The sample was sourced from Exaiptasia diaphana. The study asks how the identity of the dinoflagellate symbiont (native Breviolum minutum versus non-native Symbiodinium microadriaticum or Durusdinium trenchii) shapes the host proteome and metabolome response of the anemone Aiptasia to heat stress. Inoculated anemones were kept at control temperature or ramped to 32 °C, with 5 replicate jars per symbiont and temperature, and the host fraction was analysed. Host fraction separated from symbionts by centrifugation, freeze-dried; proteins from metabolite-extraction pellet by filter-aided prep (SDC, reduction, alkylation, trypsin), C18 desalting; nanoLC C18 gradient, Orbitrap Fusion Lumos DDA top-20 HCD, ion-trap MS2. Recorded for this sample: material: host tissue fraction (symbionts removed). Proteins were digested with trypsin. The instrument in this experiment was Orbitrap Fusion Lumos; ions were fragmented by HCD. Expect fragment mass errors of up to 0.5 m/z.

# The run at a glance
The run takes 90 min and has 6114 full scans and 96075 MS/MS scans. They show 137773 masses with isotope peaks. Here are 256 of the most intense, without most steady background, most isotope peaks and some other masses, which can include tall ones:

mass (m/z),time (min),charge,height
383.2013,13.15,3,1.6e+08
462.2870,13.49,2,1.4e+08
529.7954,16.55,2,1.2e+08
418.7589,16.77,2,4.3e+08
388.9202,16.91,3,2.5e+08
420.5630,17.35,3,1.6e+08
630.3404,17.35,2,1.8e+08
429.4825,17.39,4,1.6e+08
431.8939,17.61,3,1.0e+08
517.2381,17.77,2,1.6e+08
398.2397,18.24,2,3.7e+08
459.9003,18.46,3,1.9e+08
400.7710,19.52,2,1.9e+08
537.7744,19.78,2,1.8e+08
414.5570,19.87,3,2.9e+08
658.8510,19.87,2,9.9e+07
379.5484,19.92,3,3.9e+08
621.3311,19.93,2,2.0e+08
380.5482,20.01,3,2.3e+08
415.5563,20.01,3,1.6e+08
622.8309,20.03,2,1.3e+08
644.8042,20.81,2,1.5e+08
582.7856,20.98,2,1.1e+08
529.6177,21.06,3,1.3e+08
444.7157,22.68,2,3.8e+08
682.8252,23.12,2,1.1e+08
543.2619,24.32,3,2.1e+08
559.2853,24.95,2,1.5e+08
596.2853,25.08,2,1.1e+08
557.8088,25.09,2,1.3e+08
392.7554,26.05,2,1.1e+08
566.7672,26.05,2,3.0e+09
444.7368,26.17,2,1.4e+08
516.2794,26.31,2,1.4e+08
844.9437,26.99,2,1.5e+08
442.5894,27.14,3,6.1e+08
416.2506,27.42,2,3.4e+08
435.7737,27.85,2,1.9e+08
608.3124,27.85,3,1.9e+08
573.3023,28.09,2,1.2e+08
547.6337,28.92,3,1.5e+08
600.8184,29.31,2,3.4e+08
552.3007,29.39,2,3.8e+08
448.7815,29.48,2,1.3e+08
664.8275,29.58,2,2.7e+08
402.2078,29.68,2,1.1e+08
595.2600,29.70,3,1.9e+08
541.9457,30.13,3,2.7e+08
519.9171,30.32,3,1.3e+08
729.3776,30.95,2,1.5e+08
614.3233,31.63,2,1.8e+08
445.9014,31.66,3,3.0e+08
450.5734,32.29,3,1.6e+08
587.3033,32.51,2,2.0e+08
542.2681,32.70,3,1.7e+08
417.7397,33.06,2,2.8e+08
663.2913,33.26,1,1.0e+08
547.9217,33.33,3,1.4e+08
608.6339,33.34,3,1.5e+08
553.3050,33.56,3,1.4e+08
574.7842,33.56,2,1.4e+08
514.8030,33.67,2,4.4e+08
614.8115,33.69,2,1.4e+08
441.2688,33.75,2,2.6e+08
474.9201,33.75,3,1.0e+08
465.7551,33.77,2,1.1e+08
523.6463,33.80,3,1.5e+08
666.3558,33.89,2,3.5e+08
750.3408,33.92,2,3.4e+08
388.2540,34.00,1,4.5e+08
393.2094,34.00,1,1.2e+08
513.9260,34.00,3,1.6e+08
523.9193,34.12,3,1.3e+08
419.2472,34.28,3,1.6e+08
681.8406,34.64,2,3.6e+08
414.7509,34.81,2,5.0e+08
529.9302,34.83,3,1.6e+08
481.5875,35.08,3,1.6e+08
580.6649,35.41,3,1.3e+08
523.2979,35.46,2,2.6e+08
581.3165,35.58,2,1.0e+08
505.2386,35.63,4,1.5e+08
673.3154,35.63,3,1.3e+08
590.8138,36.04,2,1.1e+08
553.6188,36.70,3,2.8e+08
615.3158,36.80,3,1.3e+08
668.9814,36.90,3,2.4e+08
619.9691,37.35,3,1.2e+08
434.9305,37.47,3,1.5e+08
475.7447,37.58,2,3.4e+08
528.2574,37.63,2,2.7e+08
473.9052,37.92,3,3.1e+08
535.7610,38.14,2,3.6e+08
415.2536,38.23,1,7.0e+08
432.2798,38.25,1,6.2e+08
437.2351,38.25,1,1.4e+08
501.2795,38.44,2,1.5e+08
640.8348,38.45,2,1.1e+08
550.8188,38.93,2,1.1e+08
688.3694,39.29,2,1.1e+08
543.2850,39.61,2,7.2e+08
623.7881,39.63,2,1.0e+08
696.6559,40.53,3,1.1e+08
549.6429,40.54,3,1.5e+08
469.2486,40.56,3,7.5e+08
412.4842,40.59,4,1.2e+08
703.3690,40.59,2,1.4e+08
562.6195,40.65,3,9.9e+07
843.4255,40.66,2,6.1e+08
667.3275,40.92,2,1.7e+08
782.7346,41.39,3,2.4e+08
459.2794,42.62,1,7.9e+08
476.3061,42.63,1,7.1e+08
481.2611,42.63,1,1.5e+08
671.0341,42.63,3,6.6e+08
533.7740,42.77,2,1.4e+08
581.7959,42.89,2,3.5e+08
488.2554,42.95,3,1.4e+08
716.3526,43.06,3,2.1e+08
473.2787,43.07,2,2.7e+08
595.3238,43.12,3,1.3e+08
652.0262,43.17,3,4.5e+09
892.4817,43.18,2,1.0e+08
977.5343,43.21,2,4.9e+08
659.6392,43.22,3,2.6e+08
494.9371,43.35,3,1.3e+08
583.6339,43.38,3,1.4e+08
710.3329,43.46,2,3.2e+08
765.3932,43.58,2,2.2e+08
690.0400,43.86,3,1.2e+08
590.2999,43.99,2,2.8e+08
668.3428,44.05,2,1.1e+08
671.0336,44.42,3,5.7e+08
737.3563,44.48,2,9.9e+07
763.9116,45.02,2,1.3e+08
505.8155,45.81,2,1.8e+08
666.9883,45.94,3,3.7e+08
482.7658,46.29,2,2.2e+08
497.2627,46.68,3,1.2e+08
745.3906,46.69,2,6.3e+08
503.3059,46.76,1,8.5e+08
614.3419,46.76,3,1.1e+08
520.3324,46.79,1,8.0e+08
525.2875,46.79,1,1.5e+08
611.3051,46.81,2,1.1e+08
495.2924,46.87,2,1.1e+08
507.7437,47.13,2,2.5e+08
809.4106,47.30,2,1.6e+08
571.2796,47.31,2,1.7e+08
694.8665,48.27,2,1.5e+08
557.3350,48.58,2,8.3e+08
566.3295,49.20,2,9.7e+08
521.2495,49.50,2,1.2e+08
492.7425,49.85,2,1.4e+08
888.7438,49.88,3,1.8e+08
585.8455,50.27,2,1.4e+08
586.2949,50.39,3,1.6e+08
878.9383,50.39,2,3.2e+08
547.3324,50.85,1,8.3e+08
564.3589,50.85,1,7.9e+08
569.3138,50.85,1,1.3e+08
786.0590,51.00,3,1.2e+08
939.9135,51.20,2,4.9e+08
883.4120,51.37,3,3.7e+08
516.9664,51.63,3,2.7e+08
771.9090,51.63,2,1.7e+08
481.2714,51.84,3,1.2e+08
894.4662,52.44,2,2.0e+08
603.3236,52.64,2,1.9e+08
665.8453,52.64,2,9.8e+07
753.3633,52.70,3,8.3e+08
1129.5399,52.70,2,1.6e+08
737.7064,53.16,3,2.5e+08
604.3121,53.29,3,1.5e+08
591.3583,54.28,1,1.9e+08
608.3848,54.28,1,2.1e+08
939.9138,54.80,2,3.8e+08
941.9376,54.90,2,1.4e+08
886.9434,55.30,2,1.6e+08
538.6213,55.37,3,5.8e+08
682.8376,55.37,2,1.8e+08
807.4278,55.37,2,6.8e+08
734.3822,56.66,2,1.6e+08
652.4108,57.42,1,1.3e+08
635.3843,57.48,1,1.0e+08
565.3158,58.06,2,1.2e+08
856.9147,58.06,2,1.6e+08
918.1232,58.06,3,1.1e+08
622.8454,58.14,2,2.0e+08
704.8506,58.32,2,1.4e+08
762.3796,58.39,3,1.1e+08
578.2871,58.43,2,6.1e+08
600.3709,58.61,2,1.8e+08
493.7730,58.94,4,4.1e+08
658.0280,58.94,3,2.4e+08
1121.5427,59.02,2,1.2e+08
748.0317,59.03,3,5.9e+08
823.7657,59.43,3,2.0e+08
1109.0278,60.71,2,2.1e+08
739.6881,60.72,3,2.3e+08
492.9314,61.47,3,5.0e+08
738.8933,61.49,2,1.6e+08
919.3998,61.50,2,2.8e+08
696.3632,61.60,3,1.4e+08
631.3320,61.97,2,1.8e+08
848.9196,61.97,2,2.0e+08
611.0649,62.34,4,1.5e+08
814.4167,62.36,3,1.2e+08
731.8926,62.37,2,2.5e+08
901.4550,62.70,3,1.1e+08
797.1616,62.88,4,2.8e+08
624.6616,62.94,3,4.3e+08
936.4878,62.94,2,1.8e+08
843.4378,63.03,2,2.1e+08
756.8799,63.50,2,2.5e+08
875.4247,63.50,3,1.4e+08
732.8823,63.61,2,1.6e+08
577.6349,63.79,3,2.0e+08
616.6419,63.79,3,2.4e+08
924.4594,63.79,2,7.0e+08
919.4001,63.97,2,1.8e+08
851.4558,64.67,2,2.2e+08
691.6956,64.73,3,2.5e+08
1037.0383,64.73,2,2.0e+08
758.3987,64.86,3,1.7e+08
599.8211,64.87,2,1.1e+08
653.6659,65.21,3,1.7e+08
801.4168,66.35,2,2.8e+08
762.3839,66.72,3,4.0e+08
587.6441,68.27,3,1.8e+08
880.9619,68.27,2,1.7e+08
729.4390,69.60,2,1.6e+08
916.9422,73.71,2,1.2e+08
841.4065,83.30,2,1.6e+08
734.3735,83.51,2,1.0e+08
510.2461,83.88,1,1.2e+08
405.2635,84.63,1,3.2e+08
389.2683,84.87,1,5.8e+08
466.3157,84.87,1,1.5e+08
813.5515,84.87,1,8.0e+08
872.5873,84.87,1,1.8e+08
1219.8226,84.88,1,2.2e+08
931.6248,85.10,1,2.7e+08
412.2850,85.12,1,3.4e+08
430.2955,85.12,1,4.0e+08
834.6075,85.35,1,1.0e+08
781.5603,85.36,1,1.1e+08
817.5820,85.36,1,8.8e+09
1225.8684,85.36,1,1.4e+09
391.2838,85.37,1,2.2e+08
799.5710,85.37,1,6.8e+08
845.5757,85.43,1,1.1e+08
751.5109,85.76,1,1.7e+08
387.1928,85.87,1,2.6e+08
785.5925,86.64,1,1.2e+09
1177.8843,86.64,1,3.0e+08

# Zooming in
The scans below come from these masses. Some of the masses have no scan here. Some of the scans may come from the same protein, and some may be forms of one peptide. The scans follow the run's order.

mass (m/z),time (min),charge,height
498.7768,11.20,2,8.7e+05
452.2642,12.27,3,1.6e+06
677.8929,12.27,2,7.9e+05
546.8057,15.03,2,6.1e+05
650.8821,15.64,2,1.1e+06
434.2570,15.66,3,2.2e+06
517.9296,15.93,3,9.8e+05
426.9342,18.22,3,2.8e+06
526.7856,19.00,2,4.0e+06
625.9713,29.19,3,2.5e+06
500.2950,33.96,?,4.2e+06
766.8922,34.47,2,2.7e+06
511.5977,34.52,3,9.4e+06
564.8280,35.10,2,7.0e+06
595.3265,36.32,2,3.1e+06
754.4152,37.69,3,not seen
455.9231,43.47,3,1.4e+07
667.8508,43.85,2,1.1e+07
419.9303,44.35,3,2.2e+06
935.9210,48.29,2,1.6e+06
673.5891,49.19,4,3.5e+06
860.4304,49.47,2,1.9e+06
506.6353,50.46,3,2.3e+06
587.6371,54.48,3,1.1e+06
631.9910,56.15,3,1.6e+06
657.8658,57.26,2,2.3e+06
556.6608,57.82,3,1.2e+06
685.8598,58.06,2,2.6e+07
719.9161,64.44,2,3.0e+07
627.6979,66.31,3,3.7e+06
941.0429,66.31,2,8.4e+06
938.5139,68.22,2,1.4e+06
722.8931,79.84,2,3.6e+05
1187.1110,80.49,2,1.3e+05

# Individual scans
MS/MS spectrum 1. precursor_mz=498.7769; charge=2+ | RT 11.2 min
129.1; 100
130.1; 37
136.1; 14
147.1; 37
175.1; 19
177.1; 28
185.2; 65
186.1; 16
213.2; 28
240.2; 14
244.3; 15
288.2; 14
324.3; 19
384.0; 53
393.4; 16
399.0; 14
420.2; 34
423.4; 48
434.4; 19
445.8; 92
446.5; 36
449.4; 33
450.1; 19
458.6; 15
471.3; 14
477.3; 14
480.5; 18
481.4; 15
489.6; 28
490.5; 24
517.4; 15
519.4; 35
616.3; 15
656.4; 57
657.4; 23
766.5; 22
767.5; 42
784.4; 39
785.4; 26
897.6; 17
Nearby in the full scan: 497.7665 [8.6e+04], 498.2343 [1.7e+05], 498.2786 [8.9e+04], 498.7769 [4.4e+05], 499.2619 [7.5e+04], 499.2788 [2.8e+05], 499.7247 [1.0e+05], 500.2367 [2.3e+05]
Ranking:
- VLQHVGSEK	0.99
Identified fragments: y1 147.1, y4 420.2, y5 519.4, y6 656.4, y7 784.4, y8 897.6, y8(2+) 449.4, b2 213.2, y1-18 129.1, y7-18 766.5, b3-17 324.3, b6-18 616.3, a2 185.2, prec-18(2+) 489.6, y6 M+1 657.4, y7 M+1 785.4

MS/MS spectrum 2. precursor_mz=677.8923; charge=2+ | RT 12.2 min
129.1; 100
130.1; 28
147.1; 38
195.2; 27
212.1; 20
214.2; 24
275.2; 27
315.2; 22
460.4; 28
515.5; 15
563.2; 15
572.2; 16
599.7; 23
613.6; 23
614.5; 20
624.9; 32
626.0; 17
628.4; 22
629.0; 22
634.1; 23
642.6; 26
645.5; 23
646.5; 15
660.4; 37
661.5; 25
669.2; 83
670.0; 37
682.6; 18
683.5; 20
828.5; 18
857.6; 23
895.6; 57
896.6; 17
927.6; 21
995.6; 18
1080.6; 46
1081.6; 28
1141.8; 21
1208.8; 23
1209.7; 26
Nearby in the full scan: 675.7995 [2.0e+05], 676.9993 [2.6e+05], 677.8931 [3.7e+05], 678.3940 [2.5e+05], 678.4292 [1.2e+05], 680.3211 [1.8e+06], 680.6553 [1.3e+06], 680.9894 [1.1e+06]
Ranking:
- VNTLVRPDGQKK	0.99
Identified fragments: y1 147.1, y2 275.2, y4 460.4, y7 828.5, y8 927.6, y10 1141.8, y11(2+) 628.4, b2 214.2, b3 315.2, b6 683.5, b8 895.6, b10 1080.6, b11 1208.8, y1-18 129.1, prec-18(2+) 669.2, b8 M+1 896.6, b10 M+1 1081.6

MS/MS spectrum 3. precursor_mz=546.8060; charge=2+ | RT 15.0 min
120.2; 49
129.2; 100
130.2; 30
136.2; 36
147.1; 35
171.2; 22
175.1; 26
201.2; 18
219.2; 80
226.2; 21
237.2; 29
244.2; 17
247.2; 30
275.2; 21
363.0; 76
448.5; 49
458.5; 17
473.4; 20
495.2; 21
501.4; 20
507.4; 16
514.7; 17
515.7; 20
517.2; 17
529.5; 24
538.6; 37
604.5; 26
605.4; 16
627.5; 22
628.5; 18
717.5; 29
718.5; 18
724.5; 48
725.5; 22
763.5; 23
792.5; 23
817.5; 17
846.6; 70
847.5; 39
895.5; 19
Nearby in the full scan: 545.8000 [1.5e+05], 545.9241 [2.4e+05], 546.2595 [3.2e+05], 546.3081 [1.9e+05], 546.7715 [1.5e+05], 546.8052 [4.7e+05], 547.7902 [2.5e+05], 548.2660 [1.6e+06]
Ranking:
- FVELSNKGAK	0.90
Identified fragments: y1 147.1, y3 275.2, y6 604.5, y7 717.5, y8 846.6, y9(2+) 473.4, b2 247.2, y1-18 129.2, y2-17 201.2, a2 219.2, y8 M+1 847.5

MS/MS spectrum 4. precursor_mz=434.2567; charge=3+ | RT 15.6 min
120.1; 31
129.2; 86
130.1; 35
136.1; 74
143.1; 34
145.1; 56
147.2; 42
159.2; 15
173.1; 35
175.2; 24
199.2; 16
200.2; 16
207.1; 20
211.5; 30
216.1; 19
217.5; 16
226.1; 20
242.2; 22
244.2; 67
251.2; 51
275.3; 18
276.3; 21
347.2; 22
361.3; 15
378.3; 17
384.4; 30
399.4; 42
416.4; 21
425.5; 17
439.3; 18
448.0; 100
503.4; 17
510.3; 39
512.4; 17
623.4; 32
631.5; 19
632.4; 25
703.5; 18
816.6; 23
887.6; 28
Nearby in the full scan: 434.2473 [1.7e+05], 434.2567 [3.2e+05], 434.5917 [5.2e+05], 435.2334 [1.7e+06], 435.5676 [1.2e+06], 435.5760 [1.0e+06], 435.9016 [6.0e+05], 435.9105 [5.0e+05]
Ranking:
- TAAAVAGQSGVLKK	0.99
Identified fragments: y1 147.2, y2 275.3, y6 631.5, y8 816.6, y9 887.6, b2 173.1, b3 244.2, y1-18 129.2, b3-18 226.1, a2 145.1, a3 216.1

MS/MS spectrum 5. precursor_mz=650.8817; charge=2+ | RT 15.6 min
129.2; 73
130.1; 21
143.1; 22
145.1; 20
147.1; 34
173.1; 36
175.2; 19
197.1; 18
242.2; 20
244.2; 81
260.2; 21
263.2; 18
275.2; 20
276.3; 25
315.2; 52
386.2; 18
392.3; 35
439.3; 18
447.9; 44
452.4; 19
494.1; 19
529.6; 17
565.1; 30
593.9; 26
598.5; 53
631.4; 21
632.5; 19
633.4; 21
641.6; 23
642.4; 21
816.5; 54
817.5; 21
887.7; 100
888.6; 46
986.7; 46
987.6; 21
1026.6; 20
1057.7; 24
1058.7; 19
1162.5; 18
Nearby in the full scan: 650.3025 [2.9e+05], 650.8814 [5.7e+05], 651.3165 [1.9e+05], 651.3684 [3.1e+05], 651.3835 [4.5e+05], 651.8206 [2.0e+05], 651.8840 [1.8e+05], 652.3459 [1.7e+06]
The same neutral mass as scan 4, in a different charge state and at about the same time. Shared peaks include that scan's b2, b3, y1, y2, y6, y8 and y9.
Ranking:
- TAAAVAGQSGVLKK	0.99
Identified fragments: y1 147.1, y2 275.2, y6 631.4, y8 816.5, y9 887.7, y10 986.7, y10(2+) 494.1, y11 1057.7, y11(2+) 529.6, y12(2+) 565.1, b2 173.1, b3 244.2, b4 315.2, b12 1026.6, y1-18 129.2, a2 145.1, a5 386.2, y8 M+1 817.5, y9 M+1 888.6, y10 M+1 987.6, y11 M+1 1058.7

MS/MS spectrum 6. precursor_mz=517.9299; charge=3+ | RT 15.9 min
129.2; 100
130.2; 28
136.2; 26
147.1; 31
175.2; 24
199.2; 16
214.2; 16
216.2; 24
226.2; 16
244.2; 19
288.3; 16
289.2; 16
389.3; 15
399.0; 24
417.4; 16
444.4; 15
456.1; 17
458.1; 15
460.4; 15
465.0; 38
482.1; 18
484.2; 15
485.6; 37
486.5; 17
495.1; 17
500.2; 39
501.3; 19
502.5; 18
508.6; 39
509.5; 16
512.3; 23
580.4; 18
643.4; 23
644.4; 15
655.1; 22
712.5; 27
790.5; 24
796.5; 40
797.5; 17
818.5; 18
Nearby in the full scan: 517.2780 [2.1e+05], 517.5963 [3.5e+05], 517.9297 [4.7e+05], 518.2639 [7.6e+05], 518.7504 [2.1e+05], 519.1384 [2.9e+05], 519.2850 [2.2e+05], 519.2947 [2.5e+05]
Ranking:
- KADVGDGISEYNKR	0.98
Identified fragments: y1 175.2, y3 417.4, y4 580.4, y6 796.5, y6(2+) 399.0, y8(2+) 484.2, y13(2+) 712.5, b7 643.4, prec-18(3+) 512.3, immonium Y 136.2, y6 M+1 797.5

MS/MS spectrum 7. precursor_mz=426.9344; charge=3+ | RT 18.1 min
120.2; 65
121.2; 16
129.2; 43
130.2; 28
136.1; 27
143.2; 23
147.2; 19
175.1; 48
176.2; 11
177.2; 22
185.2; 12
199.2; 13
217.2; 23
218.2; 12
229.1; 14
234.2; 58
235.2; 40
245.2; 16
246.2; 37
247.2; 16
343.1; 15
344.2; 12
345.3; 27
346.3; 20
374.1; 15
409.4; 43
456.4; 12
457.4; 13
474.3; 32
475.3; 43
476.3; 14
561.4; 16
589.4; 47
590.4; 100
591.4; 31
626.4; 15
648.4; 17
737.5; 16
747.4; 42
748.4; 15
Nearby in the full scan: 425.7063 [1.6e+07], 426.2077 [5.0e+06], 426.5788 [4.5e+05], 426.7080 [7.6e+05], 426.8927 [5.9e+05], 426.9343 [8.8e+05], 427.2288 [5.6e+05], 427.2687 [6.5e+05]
Ranking: unknown

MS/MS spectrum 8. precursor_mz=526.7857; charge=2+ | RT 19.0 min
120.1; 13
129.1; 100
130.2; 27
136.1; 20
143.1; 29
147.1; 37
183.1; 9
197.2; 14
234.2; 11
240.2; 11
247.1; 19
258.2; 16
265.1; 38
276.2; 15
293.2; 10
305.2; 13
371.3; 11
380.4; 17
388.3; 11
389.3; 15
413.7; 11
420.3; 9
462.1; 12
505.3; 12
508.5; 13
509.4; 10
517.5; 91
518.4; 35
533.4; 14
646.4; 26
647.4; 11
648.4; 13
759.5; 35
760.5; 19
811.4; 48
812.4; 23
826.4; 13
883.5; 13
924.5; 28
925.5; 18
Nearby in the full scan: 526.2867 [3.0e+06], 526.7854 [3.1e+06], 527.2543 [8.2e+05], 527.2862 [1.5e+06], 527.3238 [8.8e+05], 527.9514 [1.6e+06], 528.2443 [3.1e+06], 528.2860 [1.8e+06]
Ranking:
- KLYDIDASK	0.99
Identified fragments: y1 147.1, y2 234.2, y3 305.2, y4 420.3, y5 533.4, y6 648.4, y7 811.4, y8 924.5, y1-18 129.1, b3-17 388.3, prec-18(2+) 517.5, immonium Y 136.1, y7 M+1 812.4, y8 M+1 925.5

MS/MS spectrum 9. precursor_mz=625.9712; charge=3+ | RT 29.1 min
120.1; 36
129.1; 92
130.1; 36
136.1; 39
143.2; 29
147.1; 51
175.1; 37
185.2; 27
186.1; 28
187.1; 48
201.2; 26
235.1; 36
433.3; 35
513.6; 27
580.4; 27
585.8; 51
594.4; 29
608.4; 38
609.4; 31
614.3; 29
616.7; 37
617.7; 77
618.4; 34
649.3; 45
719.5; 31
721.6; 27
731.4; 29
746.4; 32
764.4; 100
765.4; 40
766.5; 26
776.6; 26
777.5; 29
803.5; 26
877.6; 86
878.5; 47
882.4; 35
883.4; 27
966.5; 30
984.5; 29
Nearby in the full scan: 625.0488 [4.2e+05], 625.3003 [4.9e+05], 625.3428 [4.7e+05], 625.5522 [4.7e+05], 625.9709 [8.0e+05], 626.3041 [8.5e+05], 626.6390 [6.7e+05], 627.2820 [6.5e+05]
Ranking:
- M(+15.99)SSIYSGGTVIDTDGKTK	0.90
Identified fragments: y1 147.1, y4 433.3, y6 649.3, y7 764.4, y8 877.6, y14(2+) 721.6, b2 235.1, b12(2+) 614.3, y1-18 129.1, b5-18 580.4, a1 120.1, immonium Y 136.1, y7 M+1 765.4, y8 M+1 878.5

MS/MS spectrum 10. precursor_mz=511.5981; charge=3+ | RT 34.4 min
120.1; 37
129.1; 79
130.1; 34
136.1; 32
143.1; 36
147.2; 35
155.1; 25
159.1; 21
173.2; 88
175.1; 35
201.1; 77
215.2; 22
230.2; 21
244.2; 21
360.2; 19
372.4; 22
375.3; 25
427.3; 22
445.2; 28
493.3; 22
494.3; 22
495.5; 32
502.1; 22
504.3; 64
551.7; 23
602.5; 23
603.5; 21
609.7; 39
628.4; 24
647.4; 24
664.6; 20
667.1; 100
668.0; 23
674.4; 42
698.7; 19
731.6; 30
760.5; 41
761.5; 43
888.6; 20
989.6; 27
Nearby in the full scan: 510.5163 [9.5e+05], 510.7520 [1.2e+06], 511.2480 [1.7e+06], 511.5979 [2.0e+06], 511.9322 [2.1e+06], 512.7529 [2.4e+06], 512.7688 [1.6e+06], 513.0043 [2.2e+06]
Ranking:
- AEDDITKLNELGSK	0.99
Identified fragments: y1 147.2, y6 647.4, y7 760.5, y8 888.6, y9 989.6, y9(2+) 495.5, y10(2+) 551.7, y11(2+) 609.7, y12(2+) 667.1, y13(2+) 731.6, b2 201.1, y1-18 129.1, a2 173.2, y8(2+) or y12(3+) 445.2

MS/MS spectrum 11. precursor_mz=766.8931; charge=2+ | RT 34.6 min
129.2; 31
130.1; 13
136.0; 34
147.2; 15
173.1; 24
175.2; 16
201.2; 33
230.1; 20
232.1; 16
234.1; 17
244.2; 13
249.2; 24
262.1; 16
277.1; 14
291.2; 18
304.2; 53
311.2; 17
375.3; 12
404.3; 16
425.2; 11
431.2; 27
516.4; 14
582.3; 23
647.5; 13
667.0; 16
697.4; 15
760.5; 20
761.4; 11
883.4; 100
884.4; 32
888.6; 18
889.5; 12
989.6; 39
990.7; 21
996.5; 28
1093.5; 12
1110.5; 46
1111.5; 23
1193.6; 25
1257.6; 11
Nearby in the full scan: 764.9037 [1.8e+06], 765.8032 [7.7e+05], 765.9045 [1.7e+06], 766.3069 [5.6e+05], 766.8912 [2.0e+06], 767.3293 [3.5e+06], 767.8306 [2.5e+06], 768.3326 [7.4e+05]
Same neutral mass as scan 10, at another charge and at about the same time. Recurring here: that scan's b2, y1, y6, y7, y8, y9 and y12(2+).
Ranking:
- AEDDITKLNELGSK	0.99
Identified fragments: y1 147.2, y2 234.1, y3 291.2, y4 404.3, y6 647.5, y7 760.5, y8 888.6, y9 989.6, y12(2+) 667.0, b2 201.2, b4 431.2, y1-18 129.2, a2 173.1, y5-17 or a5 516.4, y7 M+1 761.4, y8 M+1 889.5, y9 M+1 990.7

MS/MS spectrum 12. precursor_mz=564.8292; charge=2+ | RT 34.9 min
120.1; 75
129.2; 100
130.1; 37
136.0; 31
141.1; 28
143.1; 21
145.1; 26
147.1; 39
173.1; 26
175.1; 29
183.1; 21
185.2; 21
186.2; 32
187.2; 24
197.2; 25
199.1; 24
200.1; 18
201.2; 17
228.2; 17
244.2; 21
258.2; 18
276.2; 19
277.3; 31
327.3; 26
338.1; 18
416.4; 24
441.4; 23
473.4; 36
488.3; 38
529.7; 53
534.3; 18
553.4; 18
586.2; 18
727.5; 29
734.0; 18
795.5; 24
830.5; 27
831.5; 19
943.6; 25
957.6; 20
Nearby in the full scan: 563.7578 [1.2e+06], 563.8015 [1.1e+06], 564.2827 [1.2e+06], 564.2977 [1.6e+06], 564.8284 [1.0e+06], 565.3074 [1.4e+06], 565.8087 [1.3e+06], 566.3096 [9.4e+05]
Ranking: not identified

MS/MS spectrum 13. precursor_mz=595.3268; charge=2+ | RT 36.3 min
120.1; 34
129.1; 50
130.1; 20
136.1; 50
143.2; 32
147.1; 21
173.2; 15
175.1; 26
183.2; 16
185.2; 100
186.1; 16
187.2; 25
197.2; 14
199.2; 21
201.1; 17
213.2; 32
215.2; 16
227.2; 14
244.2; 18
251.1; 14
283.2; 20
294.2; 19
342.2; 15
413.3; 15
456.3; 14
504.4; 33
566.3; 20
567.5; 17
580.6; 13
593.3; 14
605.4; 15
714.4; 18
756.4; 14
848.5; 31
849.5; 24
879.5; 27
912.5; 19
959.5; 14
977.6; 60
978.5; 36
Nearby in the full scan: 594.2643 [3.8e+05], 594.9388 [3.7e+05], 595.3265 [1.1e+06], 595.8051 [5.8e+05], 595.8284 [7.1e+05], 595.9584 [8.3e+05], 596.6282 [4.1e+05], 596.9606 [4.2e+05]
Ranking:
- VIEGGETPIFK	0.95
Identified fragments: y1 147.1, y2 294.2, y4 504.4, y5 605.4, y8 848.5, y9 977.6, b2 213.2, b3 342.2, b5 456.3, y1-18 129.1, y9-18 959.5, a2 185.2, immonium F 120.1, y9 M+1 978.5

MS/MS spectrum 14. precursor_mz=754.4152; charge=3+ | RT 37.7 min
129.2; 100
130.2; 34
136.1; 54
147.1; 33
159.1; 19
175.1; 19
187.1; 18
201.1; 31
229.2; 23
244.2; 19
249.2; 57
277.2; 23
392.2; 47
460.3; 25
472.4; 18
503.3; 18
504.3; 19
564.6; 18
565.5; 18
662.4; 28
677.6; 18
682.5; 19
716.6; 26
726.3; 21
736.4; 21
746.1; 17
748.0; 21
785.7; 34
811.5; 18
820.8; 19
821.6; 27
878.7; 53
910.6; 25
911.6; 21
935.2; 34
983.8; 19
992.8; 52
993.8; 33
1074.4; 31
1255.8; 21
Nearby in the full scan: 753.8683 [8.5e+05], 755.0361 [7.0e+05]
Ranking:
- LYDIDASKVNTLVRPDGQKK with an M+1 precursor	0.99
Identified fragments: y1 147.1, y4 460.3, y11 1255.8, y14(2+) 785.7, y15(2+) 820.8, y16(2+) 878.7, y17(2+) 935.2, y18(2+) 992.8, y18(3+) 662.4, y19(2+) 1074.4, b2 277.2, b3 392.2, b9(2+) 503.3, y1-18 129.2, y7-17 811.5, y8-17 910.6, y18-18(2+) 983.8, a2 249.2, y19(3+) or b13(2+) 716.6, prec-18(3+) 748.0, immonium Y 136.1

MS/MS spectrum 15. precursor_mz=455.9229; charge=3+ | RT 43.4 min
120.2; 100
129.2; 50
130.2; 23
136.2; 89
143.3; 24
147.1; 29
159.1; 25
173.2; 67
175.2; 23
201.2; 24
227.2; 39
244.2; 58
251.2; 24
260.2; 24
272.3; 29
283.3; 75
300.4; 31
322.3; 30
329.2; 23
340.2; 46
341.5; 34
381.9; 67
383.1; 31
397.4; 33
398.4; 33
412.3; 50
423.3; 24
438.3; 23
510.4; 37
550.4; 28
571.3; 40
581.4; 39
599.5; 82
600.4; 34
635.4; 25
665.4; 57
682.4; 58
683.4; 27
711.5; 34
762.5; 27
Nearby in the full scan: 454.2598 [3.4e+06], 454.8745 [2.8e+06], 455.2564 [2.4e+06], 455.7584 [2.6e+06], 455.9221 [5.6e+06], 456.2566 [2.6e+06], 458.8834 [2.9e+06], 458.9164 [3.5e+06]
Ranking:
- C(+39.99)KEIGITALHIK	0.75
Identified fragments: y1 147.1, y2 260.2, y3 397.4, y4 510.4, y5 581.4, y6 682.4, b2 272.3, b3(2+) 201.2, b5 571.3, a2 244.2, y6 M+1 683.4

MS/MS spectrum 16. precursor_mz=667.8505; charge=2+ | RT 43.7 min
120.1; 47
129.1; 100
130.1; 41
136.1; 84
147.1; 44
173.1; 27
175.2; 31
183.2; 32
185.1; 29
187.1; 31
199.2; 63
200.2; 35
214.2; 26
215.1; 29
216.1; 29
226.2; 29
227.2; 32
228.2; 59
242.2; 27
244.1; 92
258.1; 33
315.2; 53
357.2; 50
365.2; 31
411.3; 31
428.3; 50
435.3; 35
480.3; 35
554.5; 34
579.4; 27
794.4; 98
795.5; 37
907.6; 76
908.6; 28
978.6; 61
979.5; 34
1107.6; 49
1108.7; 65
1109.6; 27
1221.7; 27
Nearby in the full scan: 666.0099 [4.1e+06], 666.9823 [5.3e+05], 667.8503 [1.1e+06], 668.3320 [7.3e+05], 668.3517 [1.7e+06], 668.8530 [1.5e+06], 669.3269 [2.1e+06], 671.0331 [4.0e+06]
Ranking:
- INEALSQVDAFK	0.99
Identified fragments: y1 147.1, y3 365.2, y4 480.3, y5 579.4, y7 794.4, y8 907.6, y9 978.6, y10 1107.6, y10(2+) 554.5, y11 1221.7, b2 228.2, b3 357.2, b4 428.3, y1-18 129.1, b4-17 411.3, immonium F 120.1, y7 M+1 795.5, y8 M+1 908.6, y9 M+1 979.5

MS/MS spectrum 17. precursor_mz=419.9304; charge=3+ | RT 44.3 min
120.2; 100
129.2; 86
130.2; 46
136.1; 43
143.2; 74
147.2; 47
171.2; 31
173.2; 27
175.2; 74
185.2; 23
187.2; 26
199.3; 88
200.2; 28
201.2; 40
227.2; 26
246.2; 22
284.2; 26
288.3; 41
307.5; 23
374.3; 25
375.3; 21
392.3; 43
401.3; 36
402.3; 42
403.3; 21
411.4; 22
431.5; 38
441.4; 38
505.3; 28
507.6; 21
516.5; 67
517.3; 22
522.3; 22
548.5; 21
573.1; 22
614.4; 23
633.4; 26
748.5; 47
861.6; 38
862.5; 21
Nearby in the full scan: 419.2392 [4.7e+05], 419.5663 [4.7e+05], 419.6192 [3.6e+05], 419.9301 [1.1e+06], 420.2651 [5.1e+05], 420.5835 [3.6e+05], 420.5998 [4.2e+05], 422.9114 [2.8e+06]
Ranking:
- IIGLLDKLGTSK	0.99
Identified fragments: y1 147.2, y4 392.3, y5 505.3, y6 633.4, y7 748.5, y8 861.6, y8(2+) 431.5, y8(3+) 288.3, y10(2+) 516.5, y11(2+) 573.1, b2 227.2, b3 284.2, y1-18 129.2, y10-18(2+) 507.6, a2 199.3, y8 M+1 862.5

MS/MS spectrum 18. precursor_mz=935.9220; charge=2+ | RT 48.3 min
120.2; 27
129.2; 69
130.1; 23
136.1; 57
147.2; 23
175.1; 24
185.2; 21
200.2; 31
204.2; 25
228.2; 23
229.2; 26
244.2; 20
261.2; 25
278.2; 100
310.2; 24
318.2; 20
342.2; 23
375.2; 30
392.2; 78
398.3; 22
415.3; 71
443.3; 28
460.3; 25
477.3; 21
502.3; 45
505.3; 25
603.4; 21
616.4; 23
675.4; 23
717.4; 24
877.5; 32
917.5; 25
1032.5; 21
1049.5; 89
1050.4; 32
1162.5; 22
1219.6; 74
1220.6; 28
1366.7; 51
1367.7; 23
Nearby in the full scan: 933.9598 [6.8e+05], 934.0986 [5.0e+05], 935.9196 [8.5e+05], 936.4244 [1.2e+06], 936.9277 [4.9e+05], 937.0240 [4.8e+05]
Ranking:
- YNNIFGIGDC(+57.02)TNSPNGK	0.99
Identified fragments: y1 147.2, y2 204.2, y3 318.2, y4 415.3, y5 502.3, y6 616.4, y7 717.4, y8 877.5, y10 1049.5, y11 1162.5, y12 1219.6, y13 1366.7, b2 278.2, b3 392.2, b4 505.3, y1-18 129.2, y4-17 398.3, y10-17 1032.5, b2-17 261.2, b3-17 375.2, a4 477.3, immonium F 120.2, y10 M+1 1050.4, y12 M+1 1220.6, y13 M+1 1367.7

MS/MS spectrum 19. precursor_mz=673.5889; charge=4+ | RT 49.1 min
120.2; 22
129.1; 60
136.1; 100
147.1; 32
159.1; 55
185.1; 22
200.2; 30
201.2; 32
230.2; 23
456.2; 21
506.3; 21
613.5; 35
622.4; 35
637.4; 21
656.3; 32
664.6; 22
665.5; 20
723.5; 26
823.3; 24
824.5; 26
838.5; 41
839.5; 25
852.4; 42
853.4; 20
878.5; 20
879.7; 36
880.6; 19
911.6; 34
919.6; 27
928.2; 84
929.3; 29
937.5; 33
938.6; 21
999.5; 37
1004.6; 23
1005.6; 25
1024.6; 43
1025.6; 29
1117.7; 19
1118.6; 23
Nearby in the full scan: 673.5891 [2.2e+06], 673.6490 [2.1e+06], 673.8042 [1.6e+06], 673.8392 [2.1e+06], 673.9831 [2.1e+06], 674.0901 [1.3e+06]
Ranking:
- TGANPGFHEAVGDTLSLSVDTPQHLK	0.90
Identified fragments: y1 147.1, y5 622.4, y6 723.5, y7 838.5, y8 937.5, y9 1024.6, y18(3+) 637.4, b2 159.1, b3 230.2, b9 911.6, b9(2+) 456.2, y1-18 129.1, immonium F 120.2, y7 M+1 839.5, y8 M+1 938.6, y9 M+1 1025.6

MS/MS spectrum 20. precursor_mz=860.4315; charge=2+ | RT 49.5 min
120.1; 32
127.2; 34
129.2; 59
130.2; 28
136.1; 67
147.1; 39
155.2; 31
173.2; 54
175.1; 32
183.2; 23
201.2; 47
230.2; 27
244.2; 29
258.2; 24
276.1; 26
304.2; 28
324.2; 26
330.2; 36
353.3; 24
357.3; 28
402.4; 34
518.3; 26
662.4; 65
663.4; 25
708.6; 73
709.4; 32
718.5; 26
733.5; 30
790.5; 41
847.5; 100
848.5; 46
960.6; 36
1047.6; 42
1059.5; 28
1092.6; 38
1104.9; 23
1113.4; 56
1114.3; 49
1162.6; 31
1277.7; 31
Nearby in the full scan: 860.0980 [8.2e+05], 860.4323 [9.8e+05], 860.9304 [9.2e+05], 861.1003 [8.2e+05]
Ranking:
- TVELDDSLGGAPVQYR	0.99
Identified fragments: y1 175.1, y5 662.4, y6 733.5, y7 790.5, y8 847.5, y9 960.6, y10 1047.6, y11 1162.6, y12 1277.7, b2 201.2, b3 330.2, b2-18 183.2, a2 173.2, immonium Y 136.1, y5 M+1 663.4, y8 M+1 848.5

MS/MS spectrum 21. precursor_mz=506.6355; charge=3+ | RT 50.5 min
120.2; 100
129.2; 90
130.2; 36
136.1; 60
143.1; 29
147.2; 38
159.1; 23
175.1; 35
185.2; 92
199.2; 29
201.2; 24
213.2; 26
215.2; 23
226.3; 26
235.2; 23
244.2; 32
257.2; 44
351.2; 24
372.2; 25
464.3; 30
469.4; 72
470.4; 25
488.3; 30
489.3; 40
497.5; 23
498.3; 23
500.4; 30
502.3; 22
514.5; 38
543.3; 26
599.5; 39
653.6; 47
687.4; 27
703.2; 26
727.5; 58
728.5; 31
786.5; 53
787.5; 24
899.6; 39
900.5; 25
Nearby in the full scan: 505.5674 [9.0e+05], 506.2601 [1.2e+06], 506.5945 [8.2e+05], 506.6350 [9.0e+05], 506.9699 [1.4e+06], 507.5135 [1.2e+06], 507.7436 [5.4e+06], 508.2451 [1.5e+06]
Ranking:
- LVYDKLVEQGLIK	0.99
Identified fragments: y1 147.2, y6 687.4, y7 786.5, y8 899.6, y9(2+) 514.5, y11(2+) 653.6, y12(2+) 703.2, y12(3+) 469.4, b2 213.2, y1-18 129.2, a2 185.2, immonium Y 136.1, y7 M+1 787.5, y8 M+1 900.5

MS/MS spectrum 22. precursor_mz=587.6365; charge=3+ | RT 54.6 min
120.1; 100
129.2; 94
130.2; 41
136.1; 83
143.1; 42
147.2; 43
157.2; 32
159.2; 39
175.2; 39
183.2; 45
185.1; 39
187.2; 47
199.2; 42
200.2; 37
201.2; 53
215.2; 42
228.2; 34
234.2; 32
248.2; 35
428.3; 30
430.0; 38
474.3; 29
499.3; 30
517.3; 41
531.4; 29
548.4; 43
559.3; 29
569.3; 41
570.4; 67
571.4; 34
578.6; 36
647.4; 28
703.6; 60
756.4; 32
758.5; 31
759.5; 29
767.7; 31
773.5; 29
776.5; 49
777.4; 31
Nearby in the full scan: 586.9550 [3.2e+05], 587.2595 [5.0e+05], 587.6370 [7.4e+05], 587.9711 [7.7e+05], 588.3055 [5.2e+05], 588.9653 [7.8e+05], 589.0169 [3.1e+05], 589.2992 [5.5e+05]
Ranking:
- LNFFHNLVEVNADTK	0.99
Identified fragments: y1 147.2, y2 248.2, y5 548.4, y6 647.4, y7 776.5, y13(2+) 767.7, b2 228.2, b6 773.5, y1-18 129.2, y5-17 531.4, immonium F 120.1, y7 M+1 777.4

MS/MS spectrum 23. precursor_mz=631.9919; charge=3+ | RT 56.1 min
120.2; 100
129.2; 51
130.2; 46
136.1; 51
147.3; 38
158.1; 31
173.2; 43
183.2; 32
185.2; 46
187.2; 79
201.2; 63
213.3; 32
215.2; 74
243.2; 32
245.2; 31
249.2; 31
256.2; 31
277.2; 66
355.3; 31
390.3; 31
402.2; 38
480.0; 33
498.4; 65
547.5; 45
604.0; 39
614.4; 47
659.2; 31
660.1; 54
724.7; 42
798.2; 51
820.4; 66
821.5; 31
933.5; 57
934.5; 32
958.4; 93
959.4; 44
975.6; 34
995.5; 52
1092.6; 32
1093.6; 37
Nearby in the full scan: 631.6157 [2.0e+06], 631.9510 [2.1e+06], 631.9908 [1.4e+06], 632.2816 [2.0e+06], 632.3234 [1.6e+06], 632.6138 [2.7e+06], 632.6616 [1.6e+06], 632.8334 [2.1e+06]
Ranking:
- EAVFEILNGTGPDKEFK	0.90
Identified fragments: y1 147.3, y7 820.4, y10 1092.6, y12(2+) 660.1, y13(2+) 724.7, y14(2+) 798.2, b2 201.2, y1-18 129.2, a2 173.2, immonium F 120.2, y7 M+1 821.5

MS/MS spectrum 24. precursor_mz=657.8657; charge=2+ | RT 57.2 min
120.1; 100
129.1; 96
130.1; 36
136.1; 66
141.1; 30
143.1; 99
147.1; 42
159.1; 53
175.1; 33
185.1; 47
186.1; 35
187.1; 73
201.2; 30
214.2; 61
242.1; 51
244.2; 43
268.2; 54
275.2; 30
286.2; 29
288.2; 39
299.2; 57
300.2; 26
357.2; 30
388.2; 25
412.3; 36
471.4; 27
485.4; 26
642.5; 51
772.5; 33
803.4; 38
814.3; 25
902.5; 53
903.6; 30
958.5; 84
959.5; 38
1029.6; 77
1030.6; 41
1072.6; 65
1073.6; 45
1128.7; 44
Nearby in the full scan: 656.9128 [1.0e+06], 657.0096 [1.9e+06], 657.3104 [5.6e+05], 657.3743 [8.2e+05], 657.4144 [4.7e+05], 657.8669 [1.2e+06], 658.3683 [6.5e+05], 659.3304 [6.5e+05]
Ranking:
- VSVAGEIGDVIAGK	0.99
Identified fragments: y1 147.1, y3 275.2, y4 388.2, y8 772.5, y10 958.5, y11 1029.6, y12 1128.7, b2 187.1, b3 286.2, b4 357.2, y1-18 129.1, b3-18 268.2, a2 159.1, y10 M+1 959.5, y11 M+1 1030.6

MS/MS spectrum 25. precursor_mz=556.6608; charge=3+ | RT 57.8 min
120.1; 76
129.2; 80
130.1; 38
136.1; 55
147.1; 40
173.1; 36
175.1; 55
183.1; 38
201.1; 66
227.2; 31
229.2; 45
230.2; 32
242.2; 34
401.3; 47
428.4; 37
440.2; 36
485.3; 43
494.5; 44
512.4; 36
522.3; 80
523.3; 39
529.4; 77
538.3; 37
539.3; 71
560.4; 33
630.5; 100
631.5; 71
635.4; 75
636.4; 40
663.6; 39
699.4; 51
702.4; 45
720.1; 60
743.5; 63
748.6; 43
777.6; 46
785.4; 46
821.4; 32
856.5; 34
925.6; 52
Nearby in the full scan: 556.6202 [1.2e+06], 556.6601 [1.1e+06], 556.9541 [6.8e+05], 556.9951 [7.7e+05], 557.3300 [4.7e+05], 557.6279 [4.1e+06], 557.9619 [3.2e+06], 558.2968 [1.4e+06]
Ranking:
- TKLQLDPELTQILR	0.99
Identified fragments: y1 175.1, y3 401.3, y4 529.4, y5 630.5, y6 743.5, y8(2+) 485.3, y11(2+) 663.6, y12(2+) 720.1, b6 699.4, b8 925.6

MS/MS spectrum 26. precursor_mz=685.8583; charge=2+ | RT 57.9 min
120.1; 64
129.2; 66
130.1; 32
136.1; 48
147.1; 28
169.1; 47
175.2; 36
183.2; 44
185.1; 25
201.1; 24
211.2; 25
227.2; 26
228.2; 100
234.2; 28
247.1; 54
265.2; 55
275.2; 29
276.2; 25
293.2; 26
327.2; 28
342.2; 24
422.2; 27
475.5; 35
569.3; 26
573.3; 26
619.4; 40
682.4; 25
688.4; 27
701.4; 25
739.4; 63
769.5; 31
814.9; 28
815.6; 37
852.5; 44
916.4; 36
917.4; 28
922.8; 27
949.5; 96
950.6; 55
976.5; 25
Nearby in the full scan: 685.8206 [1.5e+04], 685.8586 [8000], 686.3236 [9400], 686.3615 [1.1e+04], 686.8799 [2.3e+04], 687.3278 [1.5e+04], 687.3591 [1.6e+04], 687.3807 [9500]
Ranking:
- INVQFSLFM(+15.99)QK	0.99
Identified fragments: y1 147.1, y2 275.2, y3 422.2, y4 569.3, y5 682.4, y6 769.5, y7 916.4, b2 228.2, b3 327.2, b8 949.5, y1-18 129.2, b2-17 211.2, immonium F 120.1, b8 M+1 950.6

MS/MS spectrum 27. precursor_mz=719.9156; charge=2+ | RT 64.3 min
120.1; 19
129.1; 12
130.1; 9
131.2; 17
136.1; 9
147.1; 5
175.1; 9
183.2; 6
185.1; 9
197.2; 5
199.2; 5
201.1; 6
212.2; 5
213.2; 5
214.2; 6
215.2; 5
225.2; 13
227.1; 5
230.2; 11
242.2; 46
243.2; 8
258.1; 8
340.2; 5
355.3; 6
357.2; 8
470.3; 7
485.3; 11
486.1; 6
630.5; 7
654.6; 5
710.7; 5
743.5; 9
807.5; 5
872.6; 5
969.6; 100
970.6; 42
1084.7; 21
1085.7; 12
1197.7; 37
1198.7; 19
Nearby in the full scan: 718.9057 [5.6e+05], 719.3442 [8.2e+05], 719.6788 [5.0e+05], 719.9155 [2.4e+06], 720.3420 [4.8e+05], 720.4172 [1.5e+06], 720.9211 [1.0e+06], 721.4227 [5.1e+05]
Relative to scan 25, the neutral mass is about 229.14 Da lighter. The peaks in common include that scan's y1, y5, y6 and y8(2+). Moved by the same mass: that scan's b6 to 470.3 (b4 here).
Ranking:
- LQLDPELTQILR	0.99
Identified fragments: y1 175.1, y5 630.5, y6 743.5, y7 872.6, y8 969.6, y8(2+) 485.3, y9 1084.7, y10 1197.7, b2 242.2, b3 355.3, b4 470.3, y11-18(2+) 654.6, b2-17 225.2, a2 214.2, y8 M+1 970.6, y9 M+1 1085.7, y10 M+1 1198.7

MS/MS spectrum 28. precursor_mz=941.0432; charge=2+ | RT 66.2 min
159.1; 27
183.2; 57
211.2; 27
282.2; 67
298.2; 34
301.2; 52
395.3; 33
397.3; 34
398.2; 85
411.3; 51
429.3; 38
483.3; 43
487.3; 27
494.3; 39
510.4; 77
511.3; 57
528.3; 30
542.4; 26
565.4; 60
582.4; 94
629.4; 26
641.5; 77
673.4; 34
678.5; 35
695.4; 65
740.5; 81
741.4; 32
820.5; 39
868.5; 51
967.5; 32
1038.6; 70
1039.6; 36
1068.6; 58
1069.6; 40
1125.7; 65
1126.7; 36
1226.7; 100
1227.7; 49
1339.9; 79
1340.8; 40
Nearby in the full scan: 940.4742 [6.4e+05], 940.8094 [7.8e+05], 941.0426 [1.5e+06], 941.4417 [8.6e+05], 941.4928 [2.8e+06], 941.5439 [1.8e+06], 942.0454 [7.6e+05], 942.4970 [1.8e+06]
Ranking:
- EVSLIITSGIQPLQNLR	0.90
Identified fragments: y6 740.5, y7 868.5, y9 1038.6, y10 1125.7, y11 1226.7, y12 1339.9, b4 429.3, b5 542.4, b2-18 211.2, b3-18 298.2, b4-18 411.3, y6 M+1 741.4, y9 M+1 1039.6, y10 M+1 1126.7, y11 M+1 1227.7, y12 M+1 1340.8

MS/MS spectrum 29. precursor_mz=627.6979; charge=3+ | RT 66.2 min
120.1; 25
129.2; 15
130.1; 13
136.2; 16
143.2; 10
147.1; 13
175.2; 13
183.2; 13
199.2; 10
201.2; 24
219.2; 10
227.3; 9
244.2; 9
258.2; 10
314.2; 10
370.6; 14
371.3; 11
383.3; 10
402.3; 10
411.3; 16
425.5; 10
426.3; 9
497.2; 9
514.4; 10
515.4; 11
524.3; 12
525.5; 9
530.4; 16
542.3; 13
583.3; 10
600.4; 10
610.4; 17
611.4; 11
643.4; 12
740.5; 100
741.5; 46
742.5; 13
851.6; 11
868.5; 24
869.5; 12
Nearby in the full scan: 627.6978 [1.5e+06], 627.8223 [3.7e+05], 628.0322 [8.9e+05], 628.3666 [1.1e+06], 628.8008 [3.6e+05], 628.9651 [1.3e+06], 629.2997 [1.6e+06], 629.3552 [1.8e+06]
The same neutral mass as scan 28, at another charge and at about the same time. Shared peaks include scan 28's b5, y6 and y7.
Ranking:
- EVSLIITSGIQPLQNLR	0.90
Identified fragments: y1 175.2, y3 402.3, y4 530.4, y5 643.4, y6 740.5, y7 868.5, b5 542.3, y7-17 851.6, b4-18 411.3, b5-18 524.3, a2 201.2, a5 514.4, y6 M+1 741.5, y7 M+1 869.5

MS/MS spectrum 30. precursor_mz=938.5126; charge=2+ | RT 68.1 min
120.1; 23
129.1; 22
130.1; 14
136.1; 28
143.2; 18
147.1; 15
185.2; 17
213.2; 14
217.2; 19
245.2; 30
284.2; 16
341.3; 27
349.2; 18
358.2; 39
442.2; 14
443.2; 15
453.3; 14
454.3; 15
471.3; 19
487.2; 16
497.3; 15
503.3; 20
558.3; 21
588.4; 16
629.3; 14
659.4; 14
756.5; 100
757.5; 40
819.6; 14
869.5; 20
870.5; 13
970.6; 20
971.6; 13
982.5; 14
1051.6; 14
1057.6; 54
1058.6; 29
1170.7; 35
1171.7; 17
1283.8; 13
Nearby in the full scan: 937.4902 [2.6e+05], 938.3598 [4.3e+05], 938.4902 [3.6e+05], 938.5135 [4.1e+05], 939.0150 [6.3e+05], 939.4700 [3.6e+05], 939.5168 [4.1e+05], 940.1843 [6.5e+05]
Ranking:
- YGQPFLLSTLPGVGGELK	0.99
Identified fragments: y1 147.1, y5 503.3, y7 659.4, y8 756.5, y9 869.5, y10 970.6, y11 1057.6, y12 1170.7, y13 1283.8, b3 349.2, y1-18 129.1, y16-18(2+) or b7 819.6, immonium F 120.1, y8 M+1 757.5, y9 M+1 870.5, y10 M+1 971.6, y11 M+1 1058.6, y12 M+1 1171.7

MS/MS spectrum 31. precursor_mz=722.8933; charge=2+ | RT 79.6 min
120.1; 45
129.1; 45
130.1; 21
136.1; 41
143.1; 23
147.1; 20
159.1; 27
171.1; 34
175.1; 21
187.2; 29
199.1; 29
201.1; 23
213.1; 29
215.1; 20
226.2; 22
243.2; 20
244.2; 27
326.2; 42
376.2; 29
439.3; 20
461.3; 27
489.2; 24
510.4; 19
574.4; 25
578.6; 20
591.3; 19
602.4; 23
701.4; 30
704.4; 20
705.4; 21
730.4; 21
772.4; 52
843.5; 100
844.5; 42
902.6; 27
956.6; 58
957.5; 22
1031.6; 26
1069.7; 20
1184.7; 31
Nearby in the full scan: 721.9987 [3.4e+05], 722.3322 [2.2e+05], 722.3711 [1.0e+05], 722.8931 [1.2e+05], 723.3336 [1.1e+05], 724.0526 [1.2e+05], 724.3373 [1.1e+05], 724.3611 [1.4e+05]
Ranking:
- YPDLIAAVENALR	0.99
Identified fragments: y1 175.1, y6 701.4, y7 772.4, y8 843.5, y9 956.6, y10 1069.7, y11 1184.7, b3 376.2, b4 489.2, b2-18 243.2, a4 461.3, a5 574.4, y5 or b5 602.4, y8 M+1 844.5, y9 M+1 957.5

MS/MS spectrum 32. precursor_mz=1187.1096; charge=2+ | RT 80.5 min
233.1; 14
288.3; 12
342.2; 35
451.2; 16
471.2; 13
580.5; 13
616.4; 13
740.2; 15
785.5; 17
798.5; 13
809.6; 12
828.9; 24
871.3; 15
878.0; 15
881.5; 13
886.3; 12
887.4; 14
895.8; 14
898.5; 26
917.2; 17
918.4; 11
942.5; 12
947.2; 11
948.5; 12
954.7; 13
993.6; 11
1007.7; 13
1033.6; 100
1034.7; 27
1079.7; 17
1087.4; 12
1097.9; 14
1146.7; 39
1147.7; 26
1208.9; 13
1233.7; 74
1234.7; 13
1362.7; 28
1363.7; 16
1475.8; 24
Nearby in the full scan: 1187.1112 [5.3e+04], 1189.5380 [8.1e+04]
Ranking:
- ILDLEENALESLPNEIEYLR	0.99
Identified fragments: y2 288.3, y3 451.2, y4 580.5, y8 1033.6, y9 1146.7, y10 1233.7, y11 1362.7, y12 1475.8, y15(2+) 895.8, b3 342.2, b8 898.5, y17-18(2+) 1007.7, b7-18 809.6, b8-17 881.5, b9-18 993.6, y8 M+1 1034.7, y9 M+1 1147.7, y10 M+1 1234.7, y11 M+1 1363.7

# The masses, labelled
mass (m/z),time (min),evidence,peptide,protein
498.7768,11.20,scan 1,VLQHVGSEK,Maleylacetoacetate isomerase (A0A913X0F4)
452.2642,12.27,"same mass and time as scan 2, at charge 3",VNTLVRPDGQKK,Large ribosomal subunit protein uL23 N-terminal domain-containing protein (A0A913XSQ3)
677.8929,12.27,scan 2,VNTLVRPDGQKK,Large ribosomal subunit protein uL23 N-terminal domain-containing protein (A0A913XSQ3)
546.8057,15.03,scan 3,FVELSNKGAK,Angiotensin-converting enzyme (A0A913XTC7)
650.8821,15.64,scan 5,TAAAVAGQSGVLKK,"Sulfide:quinone oxidoreductase, mitochondrial (A0A913XAE6)"
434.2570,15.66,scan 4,TAAAVAGQSGVLKK,"Sulfide:quinone oxidoreductase, mitochondrial (A0A913XAE6)"
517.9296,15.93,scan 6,KADVGDGISEYNKR,HP domain-containing protein (A0A913XU91)
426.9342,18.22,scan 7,not assigned,-
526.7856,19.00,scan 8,KLYDIDASK,Large ribosomal subunit protein uL23 N-terminal domain-containing protein (A0A913XSQ3)
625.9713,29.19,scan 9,M(+15.99)SSIYSGGTVIDTDGKTK,Angiotensin-converting enzyme (A0A913XTC7)
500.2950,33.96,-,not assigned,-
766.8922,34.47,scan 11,AEDDITKLNELGSK,Angiotensin-converting enzyme (A0A913XTC7)
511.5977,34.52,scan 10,AEDDITKLNELGSK,Angiotensin-converting enzyme (A0A913XTC7)
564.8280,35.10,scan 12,not assigned,-
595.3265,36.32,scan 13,VIEGGETPIFK,HP domain-containing protein (A0A913XU91)
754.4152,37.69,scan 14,LYDIDASKVNTLVRPDGQKK with an M+1 precursor,Large ribosomal subunit protein uL23 N-terminal domain-containing protein (A0A913XSQ3)
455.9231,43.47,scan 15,C(+39.99)KEIGITALHIK (uncertain),"40S ribosomal protein S14 (A0A913XJT3), if the peptide is right"
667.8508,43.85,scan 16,INEALSQVDAFK,Maleylacetoacetate isomerase (A0A913X0F4)
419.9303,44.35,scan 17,IIGLLDKLGTSK,Angiotensin-converting enzyme (A0A913XTC7)
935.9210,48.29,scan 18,YNNIFGIGDC(+57.02)TNSPNGK,"Sulfide:quinone oxidoreductase, mitochondrial (A0A913XAE6)"
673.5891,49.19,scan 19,TGANPGFHEAVGDTLSLSVDTPQHLK,Angiotensin-converting enzyme (A0A913XTC7)
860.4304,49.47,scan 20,TVELDDSLGGAPVQYR,HP domain-containing protein (A0A913XU91)
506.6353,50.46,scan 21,LVYDKLVEQGLIK,Ketimine reductase mu-crystallin (A0A913XRH8)
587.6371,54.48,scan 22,LNFFHNLVEVNADTK,"Sulfide:quinone oxidoreductase, mitochondrial (A0A913XAE6)"
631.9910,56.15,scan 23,EAVFEILNGTGPDKEFK,"Sulfide:quinone oxidoreductase, mitochondrial (A0A913XAE6)"
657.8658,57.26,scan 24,VSVAGEIGDVIAGK,Ketimine reductase mu-crystallin (A0A913XRH8)
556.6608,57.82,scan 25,TKLQLDPELTQILR,Angiotensin-converting enzyme (A0A913XTC7)
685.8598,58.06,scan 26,INVQFSLFM(+15.99)QK,Angiotensin-converting enzyme (A0A913XTC7)
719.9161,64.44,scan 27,LQLDPELTQILR,Angiotensin-converting enzyme (A0A913XTC7)
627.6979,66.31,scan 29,EVSLIITSGIQPLQNLR,Maleylacetoacetate isomerase (A0A913X0F4)
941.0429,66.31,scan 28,EVSLIITSGIQPLQNLR,Maleylacetoacetate isomerase (A0A913X0F4)
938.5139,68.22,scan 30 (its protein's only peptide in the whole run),YGQPFLLSTLPGVGGELK,Cilia- and flagella-associated protein 161 (A0A913XIB0) (rests on one peptide)
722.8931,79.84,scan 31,YPDLIAAVENALR,Ketimine reductase mu-crystallin (A0A913XRH8)
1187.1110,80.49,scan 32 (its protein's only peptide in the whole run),ILDLEENALESLPNEIEYLR,Disease resistance R13L4/SHOC-2-like LRR domain-containing protein (A0A913XGZ9) (rests on one peptide)

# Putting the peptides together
- Scans 1, 16, 28 and 29: 3 peptides of Maleylacetoacetate isomerase (A0A913X0F4). These scans cover residues 101-126 and 189-200 of its 215 residues.
- Scans 2, 8 and 14: 3 peptides of Large ribosomal subunit protein uL23 N-terminal domain-containing protein (A0A913XSQ3). These scans cover residues 116-136 of its 157 residues.
- Scans 3, 9, 10, 11, 17, 19, 25, 26 and 27: 8 peptides of Angiotensin-converting enzyme (A0A913XTC7). These scans cover residues 67-77, 109-152, 182-191 and 954-991 of its 1196 residues.
- Scans 4, 5, 18, 22 and 23: 4 peptides of Sulfide:quinone oxidoreductase, mitochondrial (A0A913XAE6). These scans cover residues 242-273 and 316-346 of its 439 residues.
- Scans 6, 13 and 20: 3 peptides of HP domain-containing protein (A0A913XU91). These scans cover residues 79-94, 327-337 and 730-743 of its 825 residues.
- Scans 21, 24 and 31: 3 peptides of Ketimine reductase mu-crystallin (A0A913XRH8). These scans cover residues 21-33, 264-277 and 303-315 of its 315 residues.